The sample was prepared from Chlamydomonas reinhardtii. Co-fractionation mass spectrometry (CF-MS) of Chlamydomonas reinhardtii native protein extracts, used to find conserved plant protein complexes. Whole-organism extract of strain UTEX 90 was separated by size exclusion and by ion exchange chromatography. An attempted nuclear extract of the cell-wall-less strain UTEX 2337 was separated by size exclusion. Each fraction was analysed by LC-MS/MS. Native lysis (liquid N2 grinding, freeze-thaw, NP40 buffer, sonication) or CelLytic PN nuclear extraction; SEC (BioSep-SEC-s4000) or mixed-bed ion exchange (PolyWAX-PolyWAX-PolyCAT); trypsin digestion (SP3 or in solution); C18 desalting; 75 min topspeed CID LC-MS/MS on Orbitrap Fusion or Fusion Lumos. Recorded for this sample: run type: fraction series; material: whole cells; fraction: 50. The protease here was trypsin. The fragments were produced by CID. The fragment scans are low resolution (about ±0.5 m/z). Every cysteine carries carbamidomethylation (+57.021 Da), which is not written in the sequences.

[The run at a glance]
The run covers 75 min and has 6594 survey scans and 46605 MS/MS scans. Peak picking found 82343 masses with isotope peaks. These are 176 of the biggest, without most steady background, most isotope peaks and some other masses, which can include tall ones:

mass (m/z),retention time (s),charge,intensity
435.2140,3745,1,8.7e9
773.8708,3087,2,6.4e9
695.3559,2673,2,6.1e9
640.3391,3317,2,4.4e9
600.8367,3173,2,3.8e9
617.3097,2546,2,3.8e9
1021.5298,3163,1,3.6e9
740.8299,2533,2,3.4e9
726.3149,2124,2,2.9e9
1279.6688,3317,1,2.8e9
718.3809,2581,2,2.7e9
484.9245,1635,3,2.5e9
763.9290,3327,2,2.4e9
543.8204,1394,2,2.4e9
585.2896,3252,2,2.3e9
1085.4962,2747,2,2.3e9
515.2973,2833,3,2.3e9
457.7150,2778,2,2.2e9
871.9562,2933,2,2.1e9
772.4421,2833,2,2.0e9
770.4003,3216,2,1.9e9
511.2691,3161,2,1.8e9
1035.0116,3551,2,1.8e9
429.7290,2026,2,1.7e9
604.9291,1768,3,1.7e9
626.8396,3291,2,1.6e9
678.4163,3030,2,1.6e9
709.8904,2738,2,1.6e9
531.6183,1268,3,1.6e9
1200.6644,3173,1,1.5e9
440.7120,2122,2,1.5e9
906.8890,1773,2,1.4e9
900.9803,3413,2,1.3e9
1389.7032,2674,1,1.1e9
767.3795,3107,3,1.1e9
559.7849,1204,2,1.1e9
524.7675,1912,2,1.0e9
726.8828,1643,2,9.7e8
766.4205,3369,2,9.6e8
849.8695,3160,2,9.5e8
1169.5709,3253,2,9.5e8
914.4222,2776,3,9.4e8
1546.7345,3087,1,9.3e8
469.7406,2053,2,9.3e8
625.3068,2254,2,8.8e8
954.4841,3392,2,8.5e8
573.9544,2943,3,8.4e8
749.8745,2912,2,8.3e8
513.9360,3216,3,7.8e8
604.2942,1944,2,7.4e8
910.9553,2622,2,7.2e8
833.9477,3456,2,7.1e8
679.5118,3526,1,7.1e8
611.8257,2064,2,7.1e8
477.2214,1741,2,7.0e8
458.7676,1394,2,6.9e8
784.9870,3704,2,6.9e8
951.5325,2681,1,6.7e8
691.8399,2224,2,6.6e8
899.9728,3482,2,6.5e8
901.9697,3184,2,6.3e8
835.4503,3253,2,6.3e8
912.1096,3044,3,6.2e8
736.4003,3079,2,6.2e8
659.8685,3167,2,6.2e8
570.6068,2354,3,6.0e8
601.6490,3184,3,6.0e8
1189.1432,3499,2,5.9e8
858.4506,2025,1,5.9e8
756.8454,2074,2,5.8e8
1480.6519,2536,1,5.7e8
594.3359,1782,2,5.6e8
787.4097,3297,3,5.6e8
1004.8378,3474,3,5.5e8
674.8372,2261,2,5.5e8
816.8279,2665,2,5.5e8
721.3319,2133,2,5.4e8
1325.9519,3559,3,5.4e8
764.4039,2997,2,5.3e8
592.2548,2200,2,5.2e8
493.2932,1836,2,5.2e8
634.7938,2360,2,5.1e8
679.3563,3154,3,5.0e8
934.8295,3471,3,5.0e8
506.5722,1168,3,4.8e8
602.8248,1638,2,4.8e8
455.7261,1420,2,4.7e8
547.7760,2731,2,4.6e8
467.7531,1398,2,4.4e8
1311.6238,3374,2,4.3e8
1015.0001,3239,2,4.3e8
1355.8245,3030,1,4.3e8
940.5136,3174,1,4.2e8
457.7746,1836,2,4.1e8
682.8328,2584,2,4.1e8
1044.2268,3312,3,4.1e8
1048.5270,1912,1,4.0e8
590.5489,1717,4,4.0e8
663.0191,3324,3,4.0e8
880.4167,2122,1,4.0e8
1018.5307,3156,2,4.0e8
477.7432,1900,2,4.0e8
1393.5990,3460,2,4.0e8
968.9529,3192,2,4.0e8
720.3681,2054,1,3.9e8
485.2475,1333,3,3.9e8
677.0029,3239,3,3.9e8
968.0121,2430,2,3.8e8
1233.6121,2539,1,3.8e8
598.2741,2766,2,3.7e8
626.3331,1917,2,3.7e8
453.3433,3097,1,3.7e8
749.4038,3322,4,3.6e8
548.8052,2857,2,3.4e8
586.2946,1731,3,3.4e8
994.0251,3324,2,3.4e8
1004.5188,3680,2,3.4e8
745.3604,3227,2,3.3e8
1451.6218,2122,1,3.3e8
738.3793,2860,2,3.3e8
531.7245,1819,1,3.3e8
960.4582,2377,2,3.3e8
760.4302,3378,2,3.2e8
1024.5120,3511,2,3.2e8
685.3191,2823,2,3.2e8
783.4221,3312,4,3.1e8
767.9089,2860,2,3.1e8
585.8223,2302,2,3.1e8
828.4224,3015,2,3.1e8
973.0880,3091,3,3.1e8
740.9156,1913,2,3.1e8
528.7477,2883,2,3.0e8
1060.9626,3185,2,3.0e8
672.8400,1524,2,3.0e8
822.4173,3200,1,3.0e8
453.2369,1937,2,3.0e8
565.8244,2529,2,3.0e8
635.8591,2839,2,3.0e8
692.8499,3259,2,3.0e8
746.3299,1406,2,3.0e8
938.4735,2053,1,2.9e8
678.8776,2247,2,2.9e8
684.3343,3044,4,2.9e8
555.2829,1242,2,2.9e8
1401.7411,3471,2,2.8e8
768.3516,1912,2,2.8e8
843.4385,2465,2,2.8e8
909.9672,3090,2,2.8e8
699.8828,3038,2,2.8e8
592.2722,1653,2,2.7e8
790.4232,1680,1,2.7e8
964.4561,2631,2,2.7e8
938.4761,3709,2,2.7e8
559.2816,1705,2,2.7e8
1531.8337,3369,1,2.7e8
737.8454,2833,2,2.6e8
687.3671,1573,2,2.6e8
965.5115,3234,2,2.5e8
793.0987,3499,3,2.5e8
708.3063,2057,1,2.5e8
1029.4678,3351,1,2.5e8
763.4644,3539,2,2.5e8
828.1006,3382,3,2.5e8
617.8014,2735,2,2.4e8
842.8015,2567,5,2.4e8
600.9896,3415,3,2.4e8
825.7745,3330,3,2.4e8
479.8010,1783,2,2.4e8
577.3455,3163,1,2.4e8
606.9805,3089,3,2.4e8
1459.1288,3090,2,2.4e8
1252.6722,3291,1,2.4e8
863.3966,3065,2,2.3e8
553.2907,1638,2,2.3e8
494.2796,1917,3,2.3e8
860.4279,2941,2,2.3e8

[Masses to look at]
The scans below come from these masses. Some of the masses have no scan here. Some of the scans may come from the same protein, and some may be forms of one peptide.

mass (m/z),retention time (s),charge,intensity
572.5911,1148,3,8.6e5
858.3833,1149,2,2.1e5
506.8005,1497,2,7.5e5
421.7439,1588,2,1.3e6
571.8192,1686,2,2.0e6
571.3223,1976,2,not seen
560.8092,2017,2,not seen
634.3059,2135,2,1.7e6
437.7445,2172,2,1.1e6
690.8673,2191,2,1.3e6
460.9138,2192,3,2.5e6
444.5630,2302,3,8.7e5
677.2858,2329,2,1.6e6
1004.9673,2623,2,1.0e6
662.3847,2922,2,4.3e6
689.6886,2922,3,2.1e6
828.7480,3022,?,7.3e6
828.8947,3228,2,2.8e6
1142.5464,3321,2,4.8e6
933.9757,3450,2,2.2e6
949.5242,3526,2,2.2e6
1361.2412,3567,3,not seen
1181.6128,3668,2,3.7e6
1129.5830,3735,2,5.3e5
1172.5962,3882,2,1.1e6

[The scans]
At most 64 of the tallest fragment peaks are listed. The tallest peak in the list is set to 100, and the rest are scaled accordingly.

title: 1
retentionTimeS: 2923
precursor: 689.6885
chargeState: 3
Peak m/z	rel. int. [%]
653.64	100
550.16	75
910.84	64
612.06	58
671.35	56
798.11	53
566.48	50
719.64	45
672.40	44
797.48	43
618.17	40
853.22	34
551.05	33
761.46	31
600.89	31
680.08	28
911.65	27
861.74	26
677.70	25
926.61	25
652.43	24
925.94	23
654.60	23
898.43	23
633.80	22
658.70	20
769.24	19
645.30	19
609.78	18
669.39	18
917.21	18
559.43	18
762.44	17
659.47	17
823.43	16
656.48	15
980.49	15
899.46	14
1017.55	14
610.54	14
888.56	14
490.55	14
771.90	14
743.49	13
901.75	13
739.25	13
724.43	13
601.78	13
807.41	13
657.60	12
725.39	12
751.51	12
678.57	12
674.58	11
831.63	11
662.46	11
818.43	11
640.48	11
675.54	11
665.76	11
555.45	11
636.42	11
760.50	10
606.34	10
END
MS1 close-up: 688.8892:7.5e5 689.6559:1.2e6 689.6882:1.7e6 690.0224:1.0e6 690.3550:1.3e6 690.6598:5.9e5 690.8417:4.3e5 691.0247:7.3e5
Fragment annotation: y6 = 652.43; y7 = 751.51; y8 = 888.56; y9 = 1017.55; y13++ = 719.64; y14++ = 769.24; y15++ = 797.48; y16++ = 861.74; y17++ = 925.94
Leading candidate: TDEQGVAHLVEHVTFLGSK
Certainty: 99%

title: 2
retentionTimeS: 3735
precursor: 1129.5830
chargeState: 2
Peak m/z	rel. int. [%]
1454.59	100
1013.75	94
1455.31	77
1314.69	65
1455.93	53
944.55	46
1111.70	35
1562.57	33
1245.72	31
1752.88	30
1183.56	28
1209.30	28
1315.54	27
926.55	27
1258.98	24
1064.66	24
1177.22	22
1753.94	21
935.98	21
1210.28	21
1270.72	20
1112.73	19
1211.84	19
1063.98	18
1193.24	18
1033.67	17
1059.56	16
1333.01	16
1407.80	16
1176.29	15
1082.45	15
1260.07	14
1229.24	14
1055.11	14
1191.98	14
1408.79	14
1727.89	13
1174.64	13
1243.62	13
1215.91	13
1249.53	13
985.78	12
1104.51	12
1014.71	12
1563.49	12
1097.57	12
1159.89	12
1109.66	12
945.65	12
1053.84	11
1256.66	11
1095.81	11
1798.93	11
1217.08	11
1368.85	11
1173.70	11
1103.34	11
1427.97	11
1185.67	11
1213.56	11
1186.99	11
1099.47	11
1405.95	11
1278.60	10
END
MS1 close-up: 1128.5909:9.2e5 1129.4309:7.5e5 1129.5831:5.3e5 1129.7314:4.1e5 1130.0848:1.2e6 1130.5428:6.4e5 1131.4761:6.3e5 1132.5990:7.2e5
Fragment annotation: y10 = 1013.75; y13 = 1314.69; y14 = 1427.97; y17 = 1752.88; b9 = 944.55; b12 = 1245.72; b17 = 1727.89; b18 = 1798.93; b9-H2O = 926.55; b9 13C = 945.65; y10 13C = 1014.71; y13 13C = 1315.54; y17 13C = 1753.94
Leading candidate: VATAYPDLIGEDPSNALANLTL
Certainty: 90%

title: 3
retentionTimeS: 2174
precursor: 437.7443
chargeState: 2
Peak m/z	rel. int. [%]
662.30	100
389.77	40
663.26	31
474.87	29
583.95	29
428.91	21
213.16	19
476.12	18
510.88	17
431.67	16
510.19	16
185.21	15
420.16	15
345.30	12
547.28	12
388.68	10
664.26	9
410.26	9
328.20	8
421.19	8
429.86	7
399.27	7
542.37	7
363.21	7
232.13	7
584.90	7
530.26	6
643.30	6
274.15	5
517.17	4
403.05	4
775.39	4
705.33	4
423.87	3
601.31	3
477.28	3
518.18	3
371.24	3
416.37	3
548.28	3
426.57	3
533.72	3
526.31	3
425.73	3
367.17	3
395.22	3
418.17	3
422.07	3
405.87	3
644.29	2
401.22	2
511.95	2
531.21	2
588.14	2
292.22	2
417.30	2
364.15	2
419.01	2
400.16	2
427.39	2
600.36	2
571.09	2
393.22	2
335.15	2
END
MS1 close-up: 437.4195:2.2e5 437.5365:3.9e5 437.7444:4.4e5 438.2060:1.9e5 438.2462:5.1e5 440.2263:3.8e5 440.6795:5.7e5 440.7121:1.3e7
Fragment annotation: y2 = 232.13; y3 = 345.30; y4 = 476.12; y5 = 547.28; y6 = 662.30; y7 = 775.39; y7++ = 388.68; b2 = 213.16; b3 = 328.20; b4 = 399.27; b6 = 643.30; a2 = 185.21; a4 = 371.24; precursor-H2O++ = 428.91; b4 13C = 400.16; y4 13C = 477.28; y5 13C = 548.28; y6 13C = 663.26
Leading candidate: VLDAMLGR
Certainty: 99%

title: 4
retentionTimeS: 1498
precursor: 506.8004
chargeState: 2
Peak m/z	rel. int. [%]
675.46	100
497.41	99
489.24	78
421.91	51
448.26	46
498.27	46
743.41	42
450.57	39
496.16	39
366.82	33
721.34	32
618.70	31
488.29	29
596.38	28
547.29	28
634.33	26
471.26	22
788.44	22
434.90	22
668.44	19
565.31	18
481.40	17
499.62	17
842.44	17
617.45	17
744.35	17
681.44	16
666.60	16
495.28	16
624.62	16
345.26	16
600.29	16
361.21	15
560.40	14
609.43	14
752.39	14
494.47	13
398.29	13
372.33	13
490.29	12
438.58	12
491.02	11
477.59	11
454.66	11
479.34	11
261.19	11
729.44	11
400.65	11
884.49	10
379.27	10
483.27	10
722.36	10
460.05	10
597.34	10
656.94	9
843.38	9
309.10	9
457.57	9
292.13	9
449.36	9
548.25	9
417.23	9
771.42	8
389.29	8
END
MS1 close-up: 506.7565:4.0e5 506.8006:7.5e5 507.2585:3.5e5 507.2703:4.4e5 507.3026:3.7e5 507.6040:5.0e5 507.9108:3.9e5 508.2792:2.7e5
Fragment annotation: y2 = 261.19; y3 = 398.29; y4 = 497.41; y5 = 596.38; y6 = 743.41; y6++ = 372.33; y7 = 842.44; y7++ = 421.91; y8++ = 450.57; b4 = 417.23; b7 = 752.39; y6 13C = 744.35; y7 13C = 843.38
Leading candidate: LGVFVVHNK
Certainty: 99%

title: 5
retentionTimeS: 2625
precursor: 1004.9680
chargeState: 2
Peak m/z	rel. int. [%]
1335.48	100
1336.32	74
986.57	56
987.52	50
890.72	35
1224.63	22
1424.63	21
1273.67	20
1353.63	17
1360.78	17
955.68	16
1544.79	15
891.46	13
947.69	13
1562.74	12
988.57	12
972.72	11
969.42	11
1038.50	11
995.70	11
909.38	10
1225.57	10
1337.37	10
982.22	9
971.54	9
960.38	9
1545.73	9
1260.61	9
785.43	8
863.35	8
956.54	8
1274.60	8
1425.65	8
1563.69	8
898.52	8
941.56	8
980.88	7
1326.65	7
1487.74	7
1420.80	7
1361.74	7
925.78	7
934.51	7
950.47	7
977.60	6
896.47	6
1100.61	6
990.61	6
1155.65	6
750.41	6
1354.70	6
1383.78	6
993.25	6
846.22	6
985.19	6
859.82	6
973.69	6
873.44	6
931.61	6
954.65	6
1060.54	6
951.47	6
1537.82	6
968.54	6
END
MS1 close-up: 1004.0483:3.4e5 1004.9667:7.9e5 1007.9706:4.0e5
Fragment annotation: y8 = 909.38; y9 = 1038.50; y10 = 1224.63; y11 = 1353.63; y12 = 1424.63; y13 = 1537.82; y16++ = 955.68; b7 = 785.43; b8 = 971.54; b9 = 1100.61; b12 = 1487.74; b8-NH3 = 954.65; y8-H2O or y15++ = 891.46; y10 13C = 1225.57; y11 13C = 1354.70; y12 13C = 1425.65
Leading candidate: VKEDIAEWENCLSSNSK
Certainty: 99%

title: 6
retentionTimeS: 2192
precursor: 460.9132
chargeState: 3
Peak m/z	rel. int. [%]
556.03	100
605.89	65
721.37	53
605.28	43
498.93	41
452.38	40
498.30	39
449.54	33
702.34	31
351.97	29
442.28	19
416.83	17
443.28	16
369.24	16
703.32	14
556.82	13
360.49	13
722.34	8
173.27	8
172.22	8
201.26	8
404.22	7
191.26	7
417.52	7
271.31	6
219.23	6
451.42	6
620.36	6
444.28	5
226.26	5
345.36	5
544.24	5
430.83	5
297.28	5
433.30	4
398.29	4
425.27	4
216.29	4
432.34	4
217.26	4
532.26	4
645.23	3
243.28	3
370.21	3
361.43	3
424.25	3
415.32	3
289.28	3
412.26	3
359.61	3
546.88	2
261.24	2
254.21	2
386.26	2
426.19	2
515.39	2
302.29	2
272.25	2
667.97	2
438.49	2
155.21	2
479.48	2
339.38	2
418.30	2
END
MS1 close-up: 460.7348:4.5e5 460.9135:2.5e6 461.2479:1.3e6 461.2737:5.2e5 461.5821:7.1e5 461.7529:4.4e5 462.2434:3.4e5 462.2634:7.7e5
Fragment annotation: y7++ = 416.83; y8++ = 498.30; y9++ = 556.03; y10++ = 605.28; b2 = 172.22; b3 = 271.31; b4 = 386.26; b4-NH3 = 369.24; a3 = 243.28; y6++ or b7++ = 360.49; b4-NH3 13C = 370.21
Leading candidate: GNVDYLGYVRPK
Certainty: 99%

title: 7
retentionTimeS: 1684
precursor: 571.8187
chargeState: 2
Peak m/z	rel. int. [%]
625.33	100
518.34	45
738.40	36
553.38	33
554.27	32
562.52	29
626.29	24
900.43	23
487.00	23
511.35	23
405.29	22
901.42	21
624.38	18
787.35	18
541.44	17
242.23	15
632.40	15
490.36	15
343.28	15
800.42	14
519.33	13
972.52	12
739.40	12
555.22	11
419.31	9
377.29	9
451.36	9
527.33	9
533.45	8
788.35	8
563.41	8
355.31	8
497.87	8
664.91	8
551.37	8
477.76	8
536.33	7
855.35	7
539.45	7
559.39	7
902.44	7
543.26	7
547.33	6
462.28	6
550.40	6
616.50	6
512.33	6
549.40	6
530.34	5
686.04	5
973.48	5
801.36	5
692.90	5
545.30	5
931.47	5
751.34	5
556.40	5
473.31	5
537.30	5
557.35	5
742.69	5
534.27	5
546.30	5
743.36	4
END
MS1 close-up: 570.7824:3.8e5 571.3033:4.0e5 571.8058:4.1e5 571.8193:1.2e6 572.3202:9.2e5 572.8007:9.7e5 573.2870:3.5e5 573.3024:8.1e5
Fragment annotation: y3 = 343.28; y5 = 511.35; y7 = 625.33; y8 = 738.40; y9++ = 451.36; y10 = 972.52; y10++ = 487.00; y11++ = 536.33; b3 = 242.23; b4 = 405.29; b5 = 518.34; b7 = 632.40; b9 = 800.42; y6-NH3 = 551.37; a4 = 377.29; a5 = 490.36; a6 = 547.33; y5 13C = 512.33; b5 13C = 519.33; y7 13C = 626.29; y8 13C = 739.40; b9 13C = 801.36; y10 13C = 973.48
Leading candidate: AVAYIGGPAPAR
Certainty: 99%

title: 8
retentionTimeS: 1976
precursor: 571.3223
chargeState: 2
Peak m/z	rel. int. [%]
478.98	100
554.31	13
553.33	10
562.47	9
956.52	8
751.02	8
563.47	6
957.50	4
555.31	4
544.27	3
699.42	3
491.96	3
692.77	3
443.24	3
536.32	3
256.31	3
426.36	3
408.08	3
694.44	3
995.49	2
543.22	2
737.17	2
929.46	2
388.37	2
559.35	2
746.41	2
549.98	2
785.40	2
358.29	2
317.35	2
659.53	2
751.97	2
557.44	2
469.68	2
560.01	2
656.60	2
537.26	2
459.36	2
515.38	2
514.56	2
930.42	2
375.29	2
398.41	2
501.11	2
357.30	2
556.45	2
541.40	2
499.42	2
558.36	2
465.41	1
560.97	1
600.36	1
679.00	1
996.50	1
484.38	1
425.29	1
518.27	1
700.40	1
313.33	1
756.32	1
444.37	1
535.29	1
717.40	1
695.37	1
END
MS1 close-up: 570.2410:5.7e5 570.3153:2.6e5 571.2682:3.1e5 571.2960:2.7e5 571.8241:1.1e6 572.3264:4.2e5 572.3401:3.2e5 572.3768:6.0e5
Fragment annotation: y4 = 543.22; y5 = 699.42; y7 = 929.46; b4 = 443.24; b6 = 785.40; b8 = 995.49; precursor-H2O++ = 562.47; y5 13C = 700.40; y7 13C = 930.42; b8 13C = 996.50
Leading candidate: IVDDRWPIK
Certainty: 90%

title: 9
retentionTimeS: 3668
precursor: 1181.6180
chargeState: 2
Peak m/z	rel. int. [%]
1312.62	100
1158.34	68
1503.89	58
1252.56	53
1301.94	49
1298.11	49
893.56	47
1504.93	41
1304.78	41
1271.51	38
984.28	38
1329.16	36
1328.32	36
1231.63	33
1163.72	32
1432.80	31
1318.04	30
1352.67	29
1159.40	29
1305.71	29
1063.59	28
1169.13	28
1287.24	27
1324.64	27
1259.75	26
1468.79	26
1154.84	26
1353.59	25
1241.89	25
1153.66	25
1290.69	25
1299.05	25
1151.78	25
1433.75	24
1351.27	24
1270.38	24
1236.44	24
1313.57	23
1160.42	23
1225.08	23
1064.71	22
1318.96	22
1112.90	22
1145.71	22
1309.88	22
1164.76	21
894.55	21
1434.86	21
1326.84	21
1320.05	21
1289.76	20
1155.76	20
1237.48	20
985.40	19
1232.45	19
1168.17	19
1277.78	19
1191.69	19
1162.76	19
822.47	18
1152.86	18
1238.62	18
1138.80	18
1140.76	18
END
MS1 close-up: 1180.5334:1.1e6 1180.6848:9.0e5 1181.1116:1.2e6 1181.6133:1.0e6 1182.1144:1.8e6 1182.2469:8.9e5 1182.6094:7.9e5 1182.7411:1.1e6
Fragment annotation: y8 = 822.47; y9 = 893.56; y11 = 1063.59; y12 = 1191.69; y13 = 1304.78; y14 = 1432.80; y15 = 1503.89; b13 = 1468.79; b10-NH3 = 1153.66; b12-NH3 = 1352.67; y9 13C = 894.55; y11 13C = 1064.71; y13 13C = 1305.71; b12-NH3 13C = 1353.59; y14 13C = 1433.75; y15 13C = 1504.93
Leading candidate: QLLEDCVAQIQAVAEATGAVFK with an M+1 precursor
Certainty: 75%

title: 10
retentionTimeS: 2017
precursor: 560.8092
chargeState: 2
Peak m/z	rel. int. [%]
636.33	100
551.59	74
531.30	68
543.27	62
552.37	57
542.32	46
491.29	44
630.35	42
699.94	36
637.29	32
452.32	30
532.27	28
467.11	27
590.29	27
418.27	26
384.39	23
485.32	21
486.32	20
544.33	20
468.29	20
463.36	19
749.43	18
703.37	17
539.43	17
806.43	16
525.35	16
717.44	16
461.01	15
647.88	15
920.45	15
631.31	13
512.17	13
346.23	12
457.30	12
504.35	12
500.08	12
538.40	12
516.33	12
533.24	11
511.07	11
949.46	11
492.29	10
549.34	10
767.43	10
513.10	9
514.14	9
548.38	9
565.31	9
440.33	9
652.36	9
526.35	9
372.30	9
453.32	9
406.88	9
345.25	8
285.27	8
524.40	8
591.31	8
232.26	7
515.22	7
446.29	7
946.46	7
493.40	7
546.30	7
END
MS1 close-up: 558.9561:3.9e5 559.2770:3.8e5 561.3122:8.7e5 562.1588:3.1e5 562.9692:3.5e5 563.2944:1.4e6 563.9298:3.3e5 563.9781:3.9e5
Fragment annotation: y3 = 452.32; y4 = 565.31; y5 = 636.33; y6 = 749.43; y7 = 806.43; y8 = 920.45; y9++ = 504.35; b4 = 372.30; b5 = 485.32; b9 = 946.46; b7-NH3 = 652.36; a5 = 457.30; precursor-H2O++ = 551.59; y3 13C = 453.32; y5 13C = 637.29
Leading candidate: LSNGIAINYR
Certainty: 99%

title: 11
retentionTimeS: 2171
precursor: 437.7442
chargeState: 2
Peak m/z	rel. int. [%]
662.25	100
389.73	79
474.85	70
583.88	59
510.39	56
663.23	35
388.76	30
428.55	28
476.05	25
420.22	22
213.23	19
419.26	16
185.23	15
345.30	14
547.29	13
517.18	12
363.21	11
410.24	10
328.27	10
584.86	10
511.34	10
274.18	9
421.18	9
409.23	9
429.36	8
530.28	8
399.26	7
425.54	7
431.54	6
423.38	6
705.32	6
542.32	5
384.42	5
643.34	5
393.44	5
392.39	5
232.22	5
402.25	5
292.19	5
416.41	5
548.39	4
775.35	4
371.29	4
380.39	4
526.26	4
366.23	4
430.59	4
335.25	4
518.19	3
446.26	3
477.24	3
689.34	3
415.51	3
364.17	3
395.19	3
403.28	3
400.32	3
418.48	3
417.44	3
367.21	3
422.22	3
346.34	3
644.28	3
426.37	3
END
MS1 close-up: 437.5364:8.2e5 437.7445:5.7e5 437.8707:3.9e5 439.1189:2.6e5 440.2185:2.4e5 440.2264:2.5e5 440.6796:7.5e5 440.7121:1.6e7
Same precursor as scan 3 and at about the same time. Shared peaks include that scan's b3, b4, b6, y2, y3, y5, y6 and y7.
Fragment annotation: y2 = 232.22; y3 = 345.30; y5 = 547.29; y5++ = 274.18; y6 = 662.25; y7 = 775.35; b2 = 213.23; b3 = 328.27; b4 = 399.26; b5 = 530.28; b6 = 643.34; a2 = 185.23; y5 13C = 548.39; y6 13C = 663.23
Leading candidate: VLDAMLGR
Certainty: 99%

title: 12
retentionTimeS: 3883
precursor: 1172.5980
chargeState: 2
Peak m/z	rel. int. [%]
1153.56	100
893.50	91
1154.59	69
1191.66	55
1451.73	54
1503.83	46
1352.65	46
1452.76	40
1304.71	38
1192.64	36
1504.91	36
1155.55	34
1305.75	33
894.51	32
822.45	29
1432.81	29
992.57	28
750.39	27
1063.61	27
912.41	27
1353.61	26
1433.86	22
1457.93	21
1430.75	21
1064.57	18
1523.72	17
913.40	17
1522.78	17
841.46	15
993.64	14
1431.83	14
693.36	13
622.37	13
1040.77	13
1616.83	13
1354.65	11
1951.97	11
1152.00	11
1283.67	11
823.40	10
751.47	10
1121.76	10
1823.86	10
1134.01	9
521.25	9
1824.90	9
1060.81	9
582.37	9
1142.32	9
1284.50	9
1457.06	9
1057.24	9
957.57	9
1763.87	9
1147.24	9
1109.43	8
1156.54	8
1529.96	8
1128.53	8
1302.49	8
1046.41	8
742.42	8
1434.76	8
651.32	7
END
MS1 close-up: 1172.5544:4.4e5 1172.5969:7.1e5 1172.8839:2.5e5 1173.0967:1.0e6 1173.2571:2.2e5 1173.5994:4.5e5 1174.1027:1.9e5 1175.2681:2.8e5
Fragment annotation: y5 = 521.25; y6 = 622.37; y7 = 693.36; y8 = 822.45; y9 = 893.50; y10 = 992.57; y11 = 1063.61; y12 = 1191.66; y13 = 1304.71; y14 = 1432.81; y15 = 1503.83; y20++ = 1060.81; b5 = 582.37; b6 = 742.42; b7 = 841.46; b8 = 912.41; b10 = 1153.56; b12 = 1352.65; b13 = 1451.73; b14 = 1522.78; b17 = 1823.86; b19 = 1951.97; y9 13C = 894.51; b8 13C = 913.40; y10 13C = 993.64; y11 13C = 1064.57; b10 13C = 1154.59; y12 13C = 1192.64; y13 13C = 1305.75; b12 13C = 1353.61; y14 13C = 1433.86; b13 13C = 1452.76; y15 13C = 1504.91; b14 13C = 1523.72; b17 13C = 1824.90
Leading candidate: (pyro)-QLLEDCVAQIQAVAEATGAVFK
Certainty: 99%

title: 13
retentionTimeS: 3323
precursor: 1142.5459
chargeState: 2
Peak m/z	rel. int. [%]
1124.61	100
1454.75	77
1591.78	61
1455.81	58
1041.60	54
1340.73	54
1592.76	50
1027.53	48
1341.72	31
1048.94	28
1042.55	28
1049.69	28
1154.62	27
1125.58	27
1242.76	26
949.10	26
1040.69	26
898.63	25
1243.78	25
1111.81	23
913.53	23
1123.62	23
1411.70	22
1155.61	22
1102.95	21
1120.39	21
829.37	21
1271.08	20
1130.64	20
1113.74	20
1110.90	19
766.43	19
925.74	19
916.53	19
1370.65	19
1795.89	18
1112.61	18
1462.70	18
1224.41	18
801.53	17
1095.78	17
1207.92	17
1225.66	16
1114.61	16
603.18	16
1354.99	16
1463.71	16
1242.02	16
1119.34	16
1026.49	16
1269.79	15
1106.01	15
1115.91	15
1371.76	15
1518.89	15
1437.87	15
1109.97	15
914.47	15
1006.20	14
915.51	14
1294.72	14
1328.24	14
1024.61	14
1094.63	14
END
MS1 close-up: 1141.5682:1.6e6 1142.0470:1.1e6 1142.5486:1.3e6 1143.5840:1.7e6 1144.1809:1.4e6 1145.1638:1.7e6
Fragment annotation: y6 = 766.43; y7 = 913.53; y8 = 1041.60; y9 = 1154.62; y10 = 1340.73; y11 = 1454.75; y12 = 1591.78; y14 = 1795.89; y14++ = 898.63; y15++ = 949.10; y18++ = 1113.74; b8 = 829.37; b11 = 1242.76; b12 = 1370.65; a8 = 801.53; y7 13C = 914.47; y8 13C = 1042.55; y9 13C = 1155.61; b11 13C = 1243.78; y10 13C = 1341.72; b12 13C = 1371.76; y11 13C = 1455.81; y12 13C = 1592.76
Leading candidate: GESITGFHNWIQFYIEEGR with an M+1 precursor
Certainty: 99%

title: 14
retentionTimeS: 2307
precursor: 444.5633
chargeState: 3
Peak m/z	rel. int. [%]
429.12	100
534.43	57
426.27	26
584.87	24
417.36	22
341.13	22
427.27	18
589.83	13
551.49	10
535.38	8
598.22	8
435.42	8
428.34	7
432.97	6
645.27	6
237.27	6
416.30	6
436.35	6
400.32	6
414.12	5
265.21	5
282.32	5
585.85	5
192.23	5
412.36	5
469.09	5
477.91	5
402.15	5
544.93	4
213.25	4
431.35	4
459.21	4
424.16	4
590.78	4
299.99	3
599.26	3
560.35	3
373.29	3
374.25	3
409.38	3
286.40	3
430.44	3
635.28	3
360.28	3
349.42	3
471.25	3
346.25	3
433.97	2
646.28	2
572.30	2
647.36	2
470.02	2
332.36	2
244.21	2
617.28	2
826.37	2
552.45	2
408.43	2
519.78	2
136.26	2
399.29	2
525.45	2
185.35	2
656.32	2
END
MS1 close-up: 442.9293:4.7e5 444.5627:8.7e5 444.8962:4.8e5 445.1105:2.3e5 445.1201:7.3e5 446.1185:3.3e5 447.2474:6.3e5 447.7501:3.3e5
Fragment annotation: y4 = 412.36; y9++ = 534.43; b2 = 265.21; b5 = 635.28
Leading candidate: YTIQEVWGAHK
Certainty: 99%

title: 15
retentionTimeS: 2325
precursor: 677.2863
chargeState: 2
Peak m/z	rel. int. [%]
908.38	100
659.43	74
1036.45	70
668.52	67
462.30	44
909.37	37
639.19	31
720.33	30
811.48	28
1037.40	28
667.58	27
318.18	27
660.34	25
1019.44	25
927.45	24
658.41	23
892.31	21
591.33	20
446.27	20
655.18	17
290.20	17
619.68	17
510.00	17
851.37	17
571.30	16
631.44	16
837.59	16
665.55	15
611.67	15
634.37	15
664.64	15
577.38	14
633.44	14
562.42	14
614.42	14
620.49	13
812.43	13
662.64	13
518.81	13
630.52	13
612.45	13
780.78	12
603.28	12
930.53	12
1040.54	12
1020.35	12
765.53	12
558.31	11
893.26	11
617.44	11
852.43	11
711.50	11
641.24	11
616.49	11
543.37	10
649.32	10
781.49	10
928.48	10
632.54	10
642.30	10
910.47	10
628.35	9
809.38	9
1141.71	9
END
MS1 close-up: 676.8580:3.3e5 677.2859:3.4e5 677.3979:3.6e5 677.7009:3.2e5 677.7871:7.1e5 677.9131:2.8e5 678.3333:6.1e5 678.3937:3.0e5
Fragment annotation: y4 = 462.30; y5 = 591.33; y6 = 720.33; y7 = 851.37; y8 = 908.38; y9 = 1036.45; y9++ = 518.81; b2 = 318.18; b3 = 446.27; b5 = 634.37; b7 = 892.31; y9-NH3 = 1019.44; a2 = 290.20; precursor-H2O++ = 668.52; y7 13C = 852.43; b7 13C = 893.26; y8 13C = 909.37; y9-NH3 13C = 1020.35; y9 13C = 1037.40
Leading candidate: MWQGMEEPMSK
Certainty: 99%

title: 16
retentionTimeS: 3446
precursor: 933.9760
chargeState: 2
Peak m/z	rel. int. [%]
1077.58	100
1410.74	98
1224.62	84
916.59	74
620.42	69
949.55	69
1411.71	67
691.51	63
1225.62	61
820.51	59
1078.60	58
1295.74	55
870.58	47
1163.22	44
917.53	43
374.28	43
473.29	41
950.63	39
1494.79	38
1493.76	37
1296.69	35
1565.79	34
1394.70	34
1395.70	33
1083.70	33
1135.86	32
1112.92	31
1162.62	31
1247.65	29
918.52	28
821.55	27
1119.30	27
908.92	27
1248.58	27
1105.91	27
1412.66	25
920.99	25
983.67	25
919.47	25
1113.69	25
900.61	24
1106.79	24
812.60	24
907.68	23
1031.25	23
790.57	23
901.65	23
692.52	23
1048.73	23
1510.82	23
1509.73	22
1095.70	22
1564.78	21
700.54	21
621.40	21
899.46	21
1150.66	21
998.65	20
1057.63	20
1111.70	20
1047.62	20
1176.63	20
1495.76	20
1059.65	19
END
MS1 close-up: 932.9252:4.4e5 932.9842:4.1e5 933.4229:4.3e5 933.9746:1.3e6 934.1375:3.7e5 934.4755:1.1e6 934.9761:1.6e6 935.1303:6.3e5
Fragment annotation: y4 = 374.28; y5 = 473.29; y6 = 620.42; y7 = 691.51; y8 = 820.51; y9 = 949.55; y10 = 1077.58; y11 = 1224.62; y12 = 1295.74; y13 = 1410.74; y14 = 1509.73; b7 = 790.57; b9 = 1047.62; b10 = 1176.63; b11 = 1247.65; b12 = 1394.70; b13 = 1493.76; b14 = 1564.78; y10-H2O = 1059.65; b8-H2O = 900.61; y6 13C = 621.40; y7 13C = 692.52; y8 13C = 821.55; y9 13C = 950.63; y10 13C = 1078.60; y11 13C = 1225.62; b11 13C = 1248.58; y12 13C = 1296.69; b12 13C = 1395.70; y13 13C = 1411.71; b13 13C = 1494.79; y14 13C = 1510.82
Leading candidate: MLLVDAFQEEAFVAGAR
Certainty: 99%

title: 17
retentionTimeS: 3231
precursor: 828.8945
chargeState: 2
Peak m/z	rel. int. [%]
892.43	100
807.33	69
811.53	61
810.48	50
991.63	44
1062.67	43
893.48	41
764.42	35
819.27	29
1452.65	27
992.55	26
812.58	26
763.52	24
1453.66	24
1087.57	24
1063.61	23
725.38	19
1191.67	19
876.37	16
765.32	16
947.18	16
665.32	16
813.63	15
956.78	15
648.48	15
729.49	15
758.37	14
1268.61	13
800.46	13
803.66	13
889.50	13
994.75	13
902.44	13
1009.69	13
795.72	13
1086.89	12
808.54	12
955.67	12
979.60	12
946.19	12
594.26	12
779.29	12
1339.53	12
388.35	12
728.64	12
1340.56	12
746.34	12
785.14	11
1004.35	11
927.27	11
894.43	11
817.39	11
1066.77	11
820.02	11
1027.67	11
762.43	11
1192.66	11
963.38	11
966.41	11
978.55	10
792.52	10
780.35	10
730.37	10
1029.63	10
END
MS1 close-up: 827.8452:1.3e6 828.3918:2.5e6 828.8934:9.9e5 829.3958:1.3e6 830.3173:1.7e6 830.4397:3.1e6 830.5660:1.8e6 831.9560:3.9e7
Fragment annotation: none made
Leading candidate: not identified

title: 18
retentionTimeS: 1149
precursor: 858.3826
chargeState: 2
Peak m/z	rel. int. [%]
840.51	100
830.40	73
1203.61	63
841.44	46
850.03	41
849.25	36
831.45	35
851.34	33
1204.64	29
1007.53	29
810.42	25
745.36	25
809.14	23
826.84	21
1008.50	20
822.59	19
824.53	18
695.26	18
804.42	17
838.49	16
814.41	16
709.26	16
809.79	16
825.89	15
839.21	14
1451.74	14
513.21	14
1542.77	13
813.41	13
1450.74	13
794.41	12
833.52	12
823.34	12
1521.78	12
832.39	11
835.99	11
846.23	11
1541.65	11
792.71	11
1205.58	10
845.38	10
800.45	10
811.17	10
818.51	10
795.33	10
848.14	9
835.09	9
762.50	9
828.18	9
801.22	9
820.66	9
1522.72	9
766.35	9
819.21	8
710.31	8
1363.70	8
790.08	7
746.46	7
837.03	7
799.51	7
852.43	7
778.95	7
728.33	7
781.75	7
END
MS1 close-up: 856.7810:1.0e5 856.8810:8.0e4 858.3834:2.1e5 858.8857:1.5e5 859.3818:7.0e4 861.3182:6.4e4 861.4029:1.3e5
Fragment annotation: y6 = 695.26; y7 = 794.41; y8 = 851.34; y10 = 1007.53; y12 = 1203.61; y13 = 1363.70; y14 = 1450.74; y15 = 1521.78; y16++ = 790.08; b5 = 513.21; b7 = 709.26; b8 = 766.35; b16 = 1541.65; precursor-H2O++ = 849.25; b7 13C = 710.31; y8 13C = 852.43; y10 13C = 1008.50; y12 13C = 1204.64; y14 13C = 1451.74; y15 13C = 1522.72
Leading candidate: HGASCPVGVGVSCSADR
Certainty: 99%

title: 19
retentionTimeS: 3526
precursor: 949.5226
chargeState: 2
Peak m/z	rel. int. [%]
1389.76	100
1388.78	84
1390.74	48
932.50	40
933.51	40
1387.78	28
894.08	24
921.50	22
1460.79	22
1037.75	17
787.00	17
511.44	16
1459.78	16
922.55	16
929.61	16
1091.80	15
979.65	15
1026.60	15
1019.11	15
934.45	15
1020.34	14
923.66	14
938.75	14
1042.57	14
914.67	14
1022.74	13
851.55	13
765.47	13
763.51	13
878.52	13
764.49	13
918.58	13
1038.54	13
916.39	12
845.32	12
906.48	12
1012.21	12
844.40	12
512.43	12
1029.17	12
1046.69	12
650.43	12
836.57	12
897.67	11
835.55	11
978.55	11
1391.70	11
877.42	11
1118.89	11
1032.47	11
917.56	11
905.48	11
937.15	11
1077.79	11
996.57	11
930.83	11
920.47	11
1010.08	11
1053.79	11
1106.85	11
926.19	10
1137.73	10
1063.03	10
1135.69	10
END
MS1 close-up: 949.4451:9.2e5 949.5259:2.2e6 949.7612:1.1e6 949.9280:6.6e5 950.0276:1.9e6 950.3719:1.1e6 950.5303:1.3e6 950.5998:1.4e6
Fragment annotation: none made
Leading candidate: unassigned

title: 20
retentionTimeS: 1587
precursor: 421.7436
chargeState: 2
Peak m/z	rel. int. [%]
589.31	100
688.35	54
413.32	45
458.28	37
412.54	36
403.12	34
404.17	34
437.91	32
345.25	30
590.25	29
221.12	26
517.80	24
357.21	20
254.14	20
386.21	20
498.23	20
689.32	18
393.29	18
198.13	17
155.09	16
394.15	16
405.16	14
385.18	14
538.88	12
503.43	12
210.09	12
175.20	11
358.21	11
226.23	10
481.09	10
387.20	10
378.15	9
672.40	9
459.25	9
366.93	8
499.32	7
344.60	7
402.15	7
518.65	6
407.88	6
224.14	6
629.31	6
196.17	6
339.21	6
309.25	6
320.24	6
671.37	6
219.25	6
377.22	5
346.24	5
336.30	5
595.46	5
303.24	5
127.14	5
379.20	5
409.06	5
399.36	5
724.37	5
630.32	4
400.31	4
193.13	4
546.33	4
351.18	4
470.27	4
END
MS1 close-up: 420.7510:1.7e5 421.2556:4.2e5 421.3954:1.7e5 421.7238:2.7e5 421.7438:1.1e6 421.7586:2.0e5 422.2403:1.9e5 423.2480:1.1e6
Fragment annotation: y3 = 345.25; y4 = 458.28; y5 = 589.31; y6 = 688.35; y7++ = 393.29; b2 = 155.09; b3 = 254.14; b4 = 385.18; b5 = 498.23; b6 = 595.46; y6-NH3 = 671.37; a2 = 127.14; a3 = 226.23; a4 = 357.21; a5 = 470.27; precursor-H2O++ = 412.54; y4 13C = 459.25; b5 13C = 499.32; y5 13C = 590.25; y6 13C = 689.32
Leading candidate: GPVMLPTK
Certainty: 99%

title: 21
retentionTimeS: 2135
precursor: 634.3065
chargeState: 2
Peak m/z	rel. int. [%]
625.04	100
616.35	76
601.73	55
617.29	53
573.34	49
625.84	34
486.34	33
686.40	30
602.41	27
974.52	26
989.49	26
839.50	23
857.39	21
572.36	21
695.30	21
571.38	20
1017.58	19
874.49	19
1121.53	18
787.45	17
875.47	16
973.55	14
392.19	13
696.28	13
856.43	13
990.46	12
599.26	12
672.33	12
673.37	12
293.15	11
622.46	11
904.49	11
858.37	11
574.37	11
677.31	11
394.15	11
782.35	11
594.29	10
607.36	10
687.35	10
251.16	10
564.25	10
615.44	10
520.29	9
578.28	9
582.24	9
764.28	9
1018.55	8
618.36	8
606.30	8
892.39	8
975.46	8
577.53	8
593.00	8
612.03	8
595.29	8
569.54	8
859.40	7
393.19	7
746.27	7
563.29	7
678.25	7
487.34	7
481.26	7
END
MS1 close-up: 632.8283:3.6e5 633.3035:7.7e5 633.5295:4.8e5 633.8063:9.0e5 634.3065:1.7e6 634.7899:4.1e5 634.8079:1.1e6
Fragment annotation: y4 = 486.34; y5 = 573.34; y6 = 686.40; y7 = 787.45; y8 = 874.49; y9 = 989.49; b3 = 394.15; b4 = 481.26; b5 = 582.24; b6 = 695.30; b7 = 782.35; b10 = 1121.53; b5-H2O = 564.25; b6-H2O = 677.31; b7-H2O = 764.28; a2 = 251.16; precursor-H2O++ = 625.04; y4 13C = 487.34; y5 13C = 574.37; y6 13C = 687.35; y9 13C = 990.46
Leading candidate: YDDSTLSPELK
Certainty: 99%

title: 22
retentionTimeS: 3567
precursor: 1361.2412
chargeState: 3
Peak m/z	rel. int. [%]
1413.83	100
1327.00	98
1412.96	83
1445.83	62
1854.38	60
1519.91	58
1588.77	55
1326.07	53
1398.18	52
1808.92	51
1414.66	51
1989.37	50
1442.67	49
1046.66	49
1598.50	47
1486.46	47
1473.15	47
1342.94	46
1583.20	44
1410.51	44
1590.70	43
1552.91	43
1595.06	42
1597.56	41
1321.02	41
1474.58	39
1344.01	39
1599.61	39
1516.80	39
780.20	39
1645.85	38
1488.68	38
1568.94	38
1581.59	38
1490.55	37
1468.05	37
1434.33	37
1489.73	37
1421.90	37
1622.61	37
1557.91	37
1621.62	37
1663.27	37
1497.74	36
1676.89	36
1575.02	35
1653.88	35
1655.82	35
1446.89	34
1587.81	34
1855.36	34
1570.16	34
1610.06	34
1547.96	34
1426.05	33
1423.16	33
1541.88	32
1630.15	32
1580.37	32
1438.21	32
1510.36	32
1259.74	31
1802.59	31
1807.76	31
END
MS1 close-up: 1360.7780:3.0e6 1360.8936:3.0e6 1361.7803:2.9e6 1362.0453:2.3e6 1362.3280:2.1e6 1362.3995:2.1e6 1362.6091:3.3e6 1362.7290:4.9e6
Fragment annotation: none made
Leading candidate: unknown

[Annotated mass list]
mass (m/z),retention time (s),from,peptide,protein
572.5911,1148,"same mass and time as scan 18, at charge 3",HGASCPVGVGVSCSADR,fumarate hydratase (A8HYA9)
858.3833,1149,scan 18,HGASCPVGVGVSCSADR,fumarate hydratase (A8HYA9)
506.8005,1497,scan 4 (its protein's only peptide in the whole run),LGVFVVHNK,Uncharacterized protein (A0A2K3DTH0) (rests on one peptide)
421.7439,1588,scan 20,GPVMLPTK,Small ribosomal subunit protein uS10 domain-containing protein (A8IWQ1)
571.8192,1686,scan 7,AVAYIGGPAPAR,Uncharacterized protein (A0A2K3CQG3)
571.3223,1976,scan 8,IVDDRWPIK,cGMP-dependent protein kinase (A8JDQ7)
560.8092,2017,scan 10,LSNGIAINYR,Uncharacterized protein (A0A2K3CQG3)
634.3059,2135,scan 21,YDDSTLSPELK,Sulfotransferase (A8IZI4)
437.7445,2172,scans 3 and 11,VLDAMLGR,Uncharacterized protein (A0A2K3CQG3)
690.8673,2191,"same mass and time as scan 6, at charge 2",GNVDYLGYVRPK,EndoU domain-containing protein (A8IUR4)
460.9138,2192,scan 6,GNVDYLGYVRPK,EndoU domain-containing protein (A8IUR4)
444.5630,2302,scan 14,YTIQEVWGAHK,Sulfotransferase (A8IZI4)
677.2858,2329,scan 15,MWQGMEEPMSK,cGMP-dependent protein kinase (A8JDQ7)
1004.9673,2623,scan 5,VKEDIAEWENCLSSNSK,Sulfotransferase (A8IZI4)
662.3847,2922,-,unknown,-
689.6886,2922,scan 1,TDEQGVAHLVEHVTFLGSK,Uncharacterized protein (A0A2K3CQG3)
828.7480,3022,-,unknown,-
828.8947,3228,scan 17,unknown,-
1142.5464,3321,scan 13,GESITGFHNWIQFYIEEGR with an M+1 precursor,EndoU domain-containing protein (A8IUR4)
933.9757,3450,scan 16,MLLVDAFQEEAFVAGAR,cGMP-dependent protein kinase (A8JDQ7)
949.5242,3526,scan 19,unknown,-
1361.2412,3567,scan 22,unknown,-
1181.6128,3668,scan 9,QLLEDCVAQIQAVAEATGAVFK with an M+1 precursor (uncertain),"Small ribosomal subunit protein uS10 domain-containing protein (A8IWQ1), if the peptide is right"
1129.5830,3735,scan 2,VATAYPDLIGEDPSNALANLTL,EndoU domain-containing protein (A8IUR4)
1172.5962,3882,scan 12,(pyro)-QLLEDCVAQIQAVAEATGAVFK,Small ribosomal subunit protein uS10 domain-containing protein (A8IWQ1)

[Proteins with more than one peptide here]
- Scans 1, 3, 7, 10 and 11: 4 peptides of Uncharacterized protein (CHLRE_17g723250v5, A0A2K3CQG3). These scans cover residues 172-190, 773-782, 915-922 and 1017-1028 of its 1319 residues.
- Scans 2, 6 and 13: 3 peptides of EndoU domain-containing protein (CHLRE_14g631900v5, A8IUR4). These scans cover residues 163-193 and 271-292 of its 292 residues.
- Scans 5, 14 and 21: 3 peptides of Sulfotransferase (CHLRE_09g387250v5, A8IZI4). These scans cover residues 43-53, 249-265 and 347-357 of its 388 residues.
- Scans 8, 15 and 16: 3 peptides of cGMP-dependent protein kinase (CHLRE_12g493250v5, A8JDQ7). These scans cover residues 206-222, 490-500 and 611-619 of its 720 residues.
- Scans 12 and 20: 2 peptides of Small ribosomal subunit protein uS10 domain-containing protein (CHLRE_03g195650v5, A8IWQ1). These scans cover residues 82-111 of its 169 residues. Scan 9 may belong here too.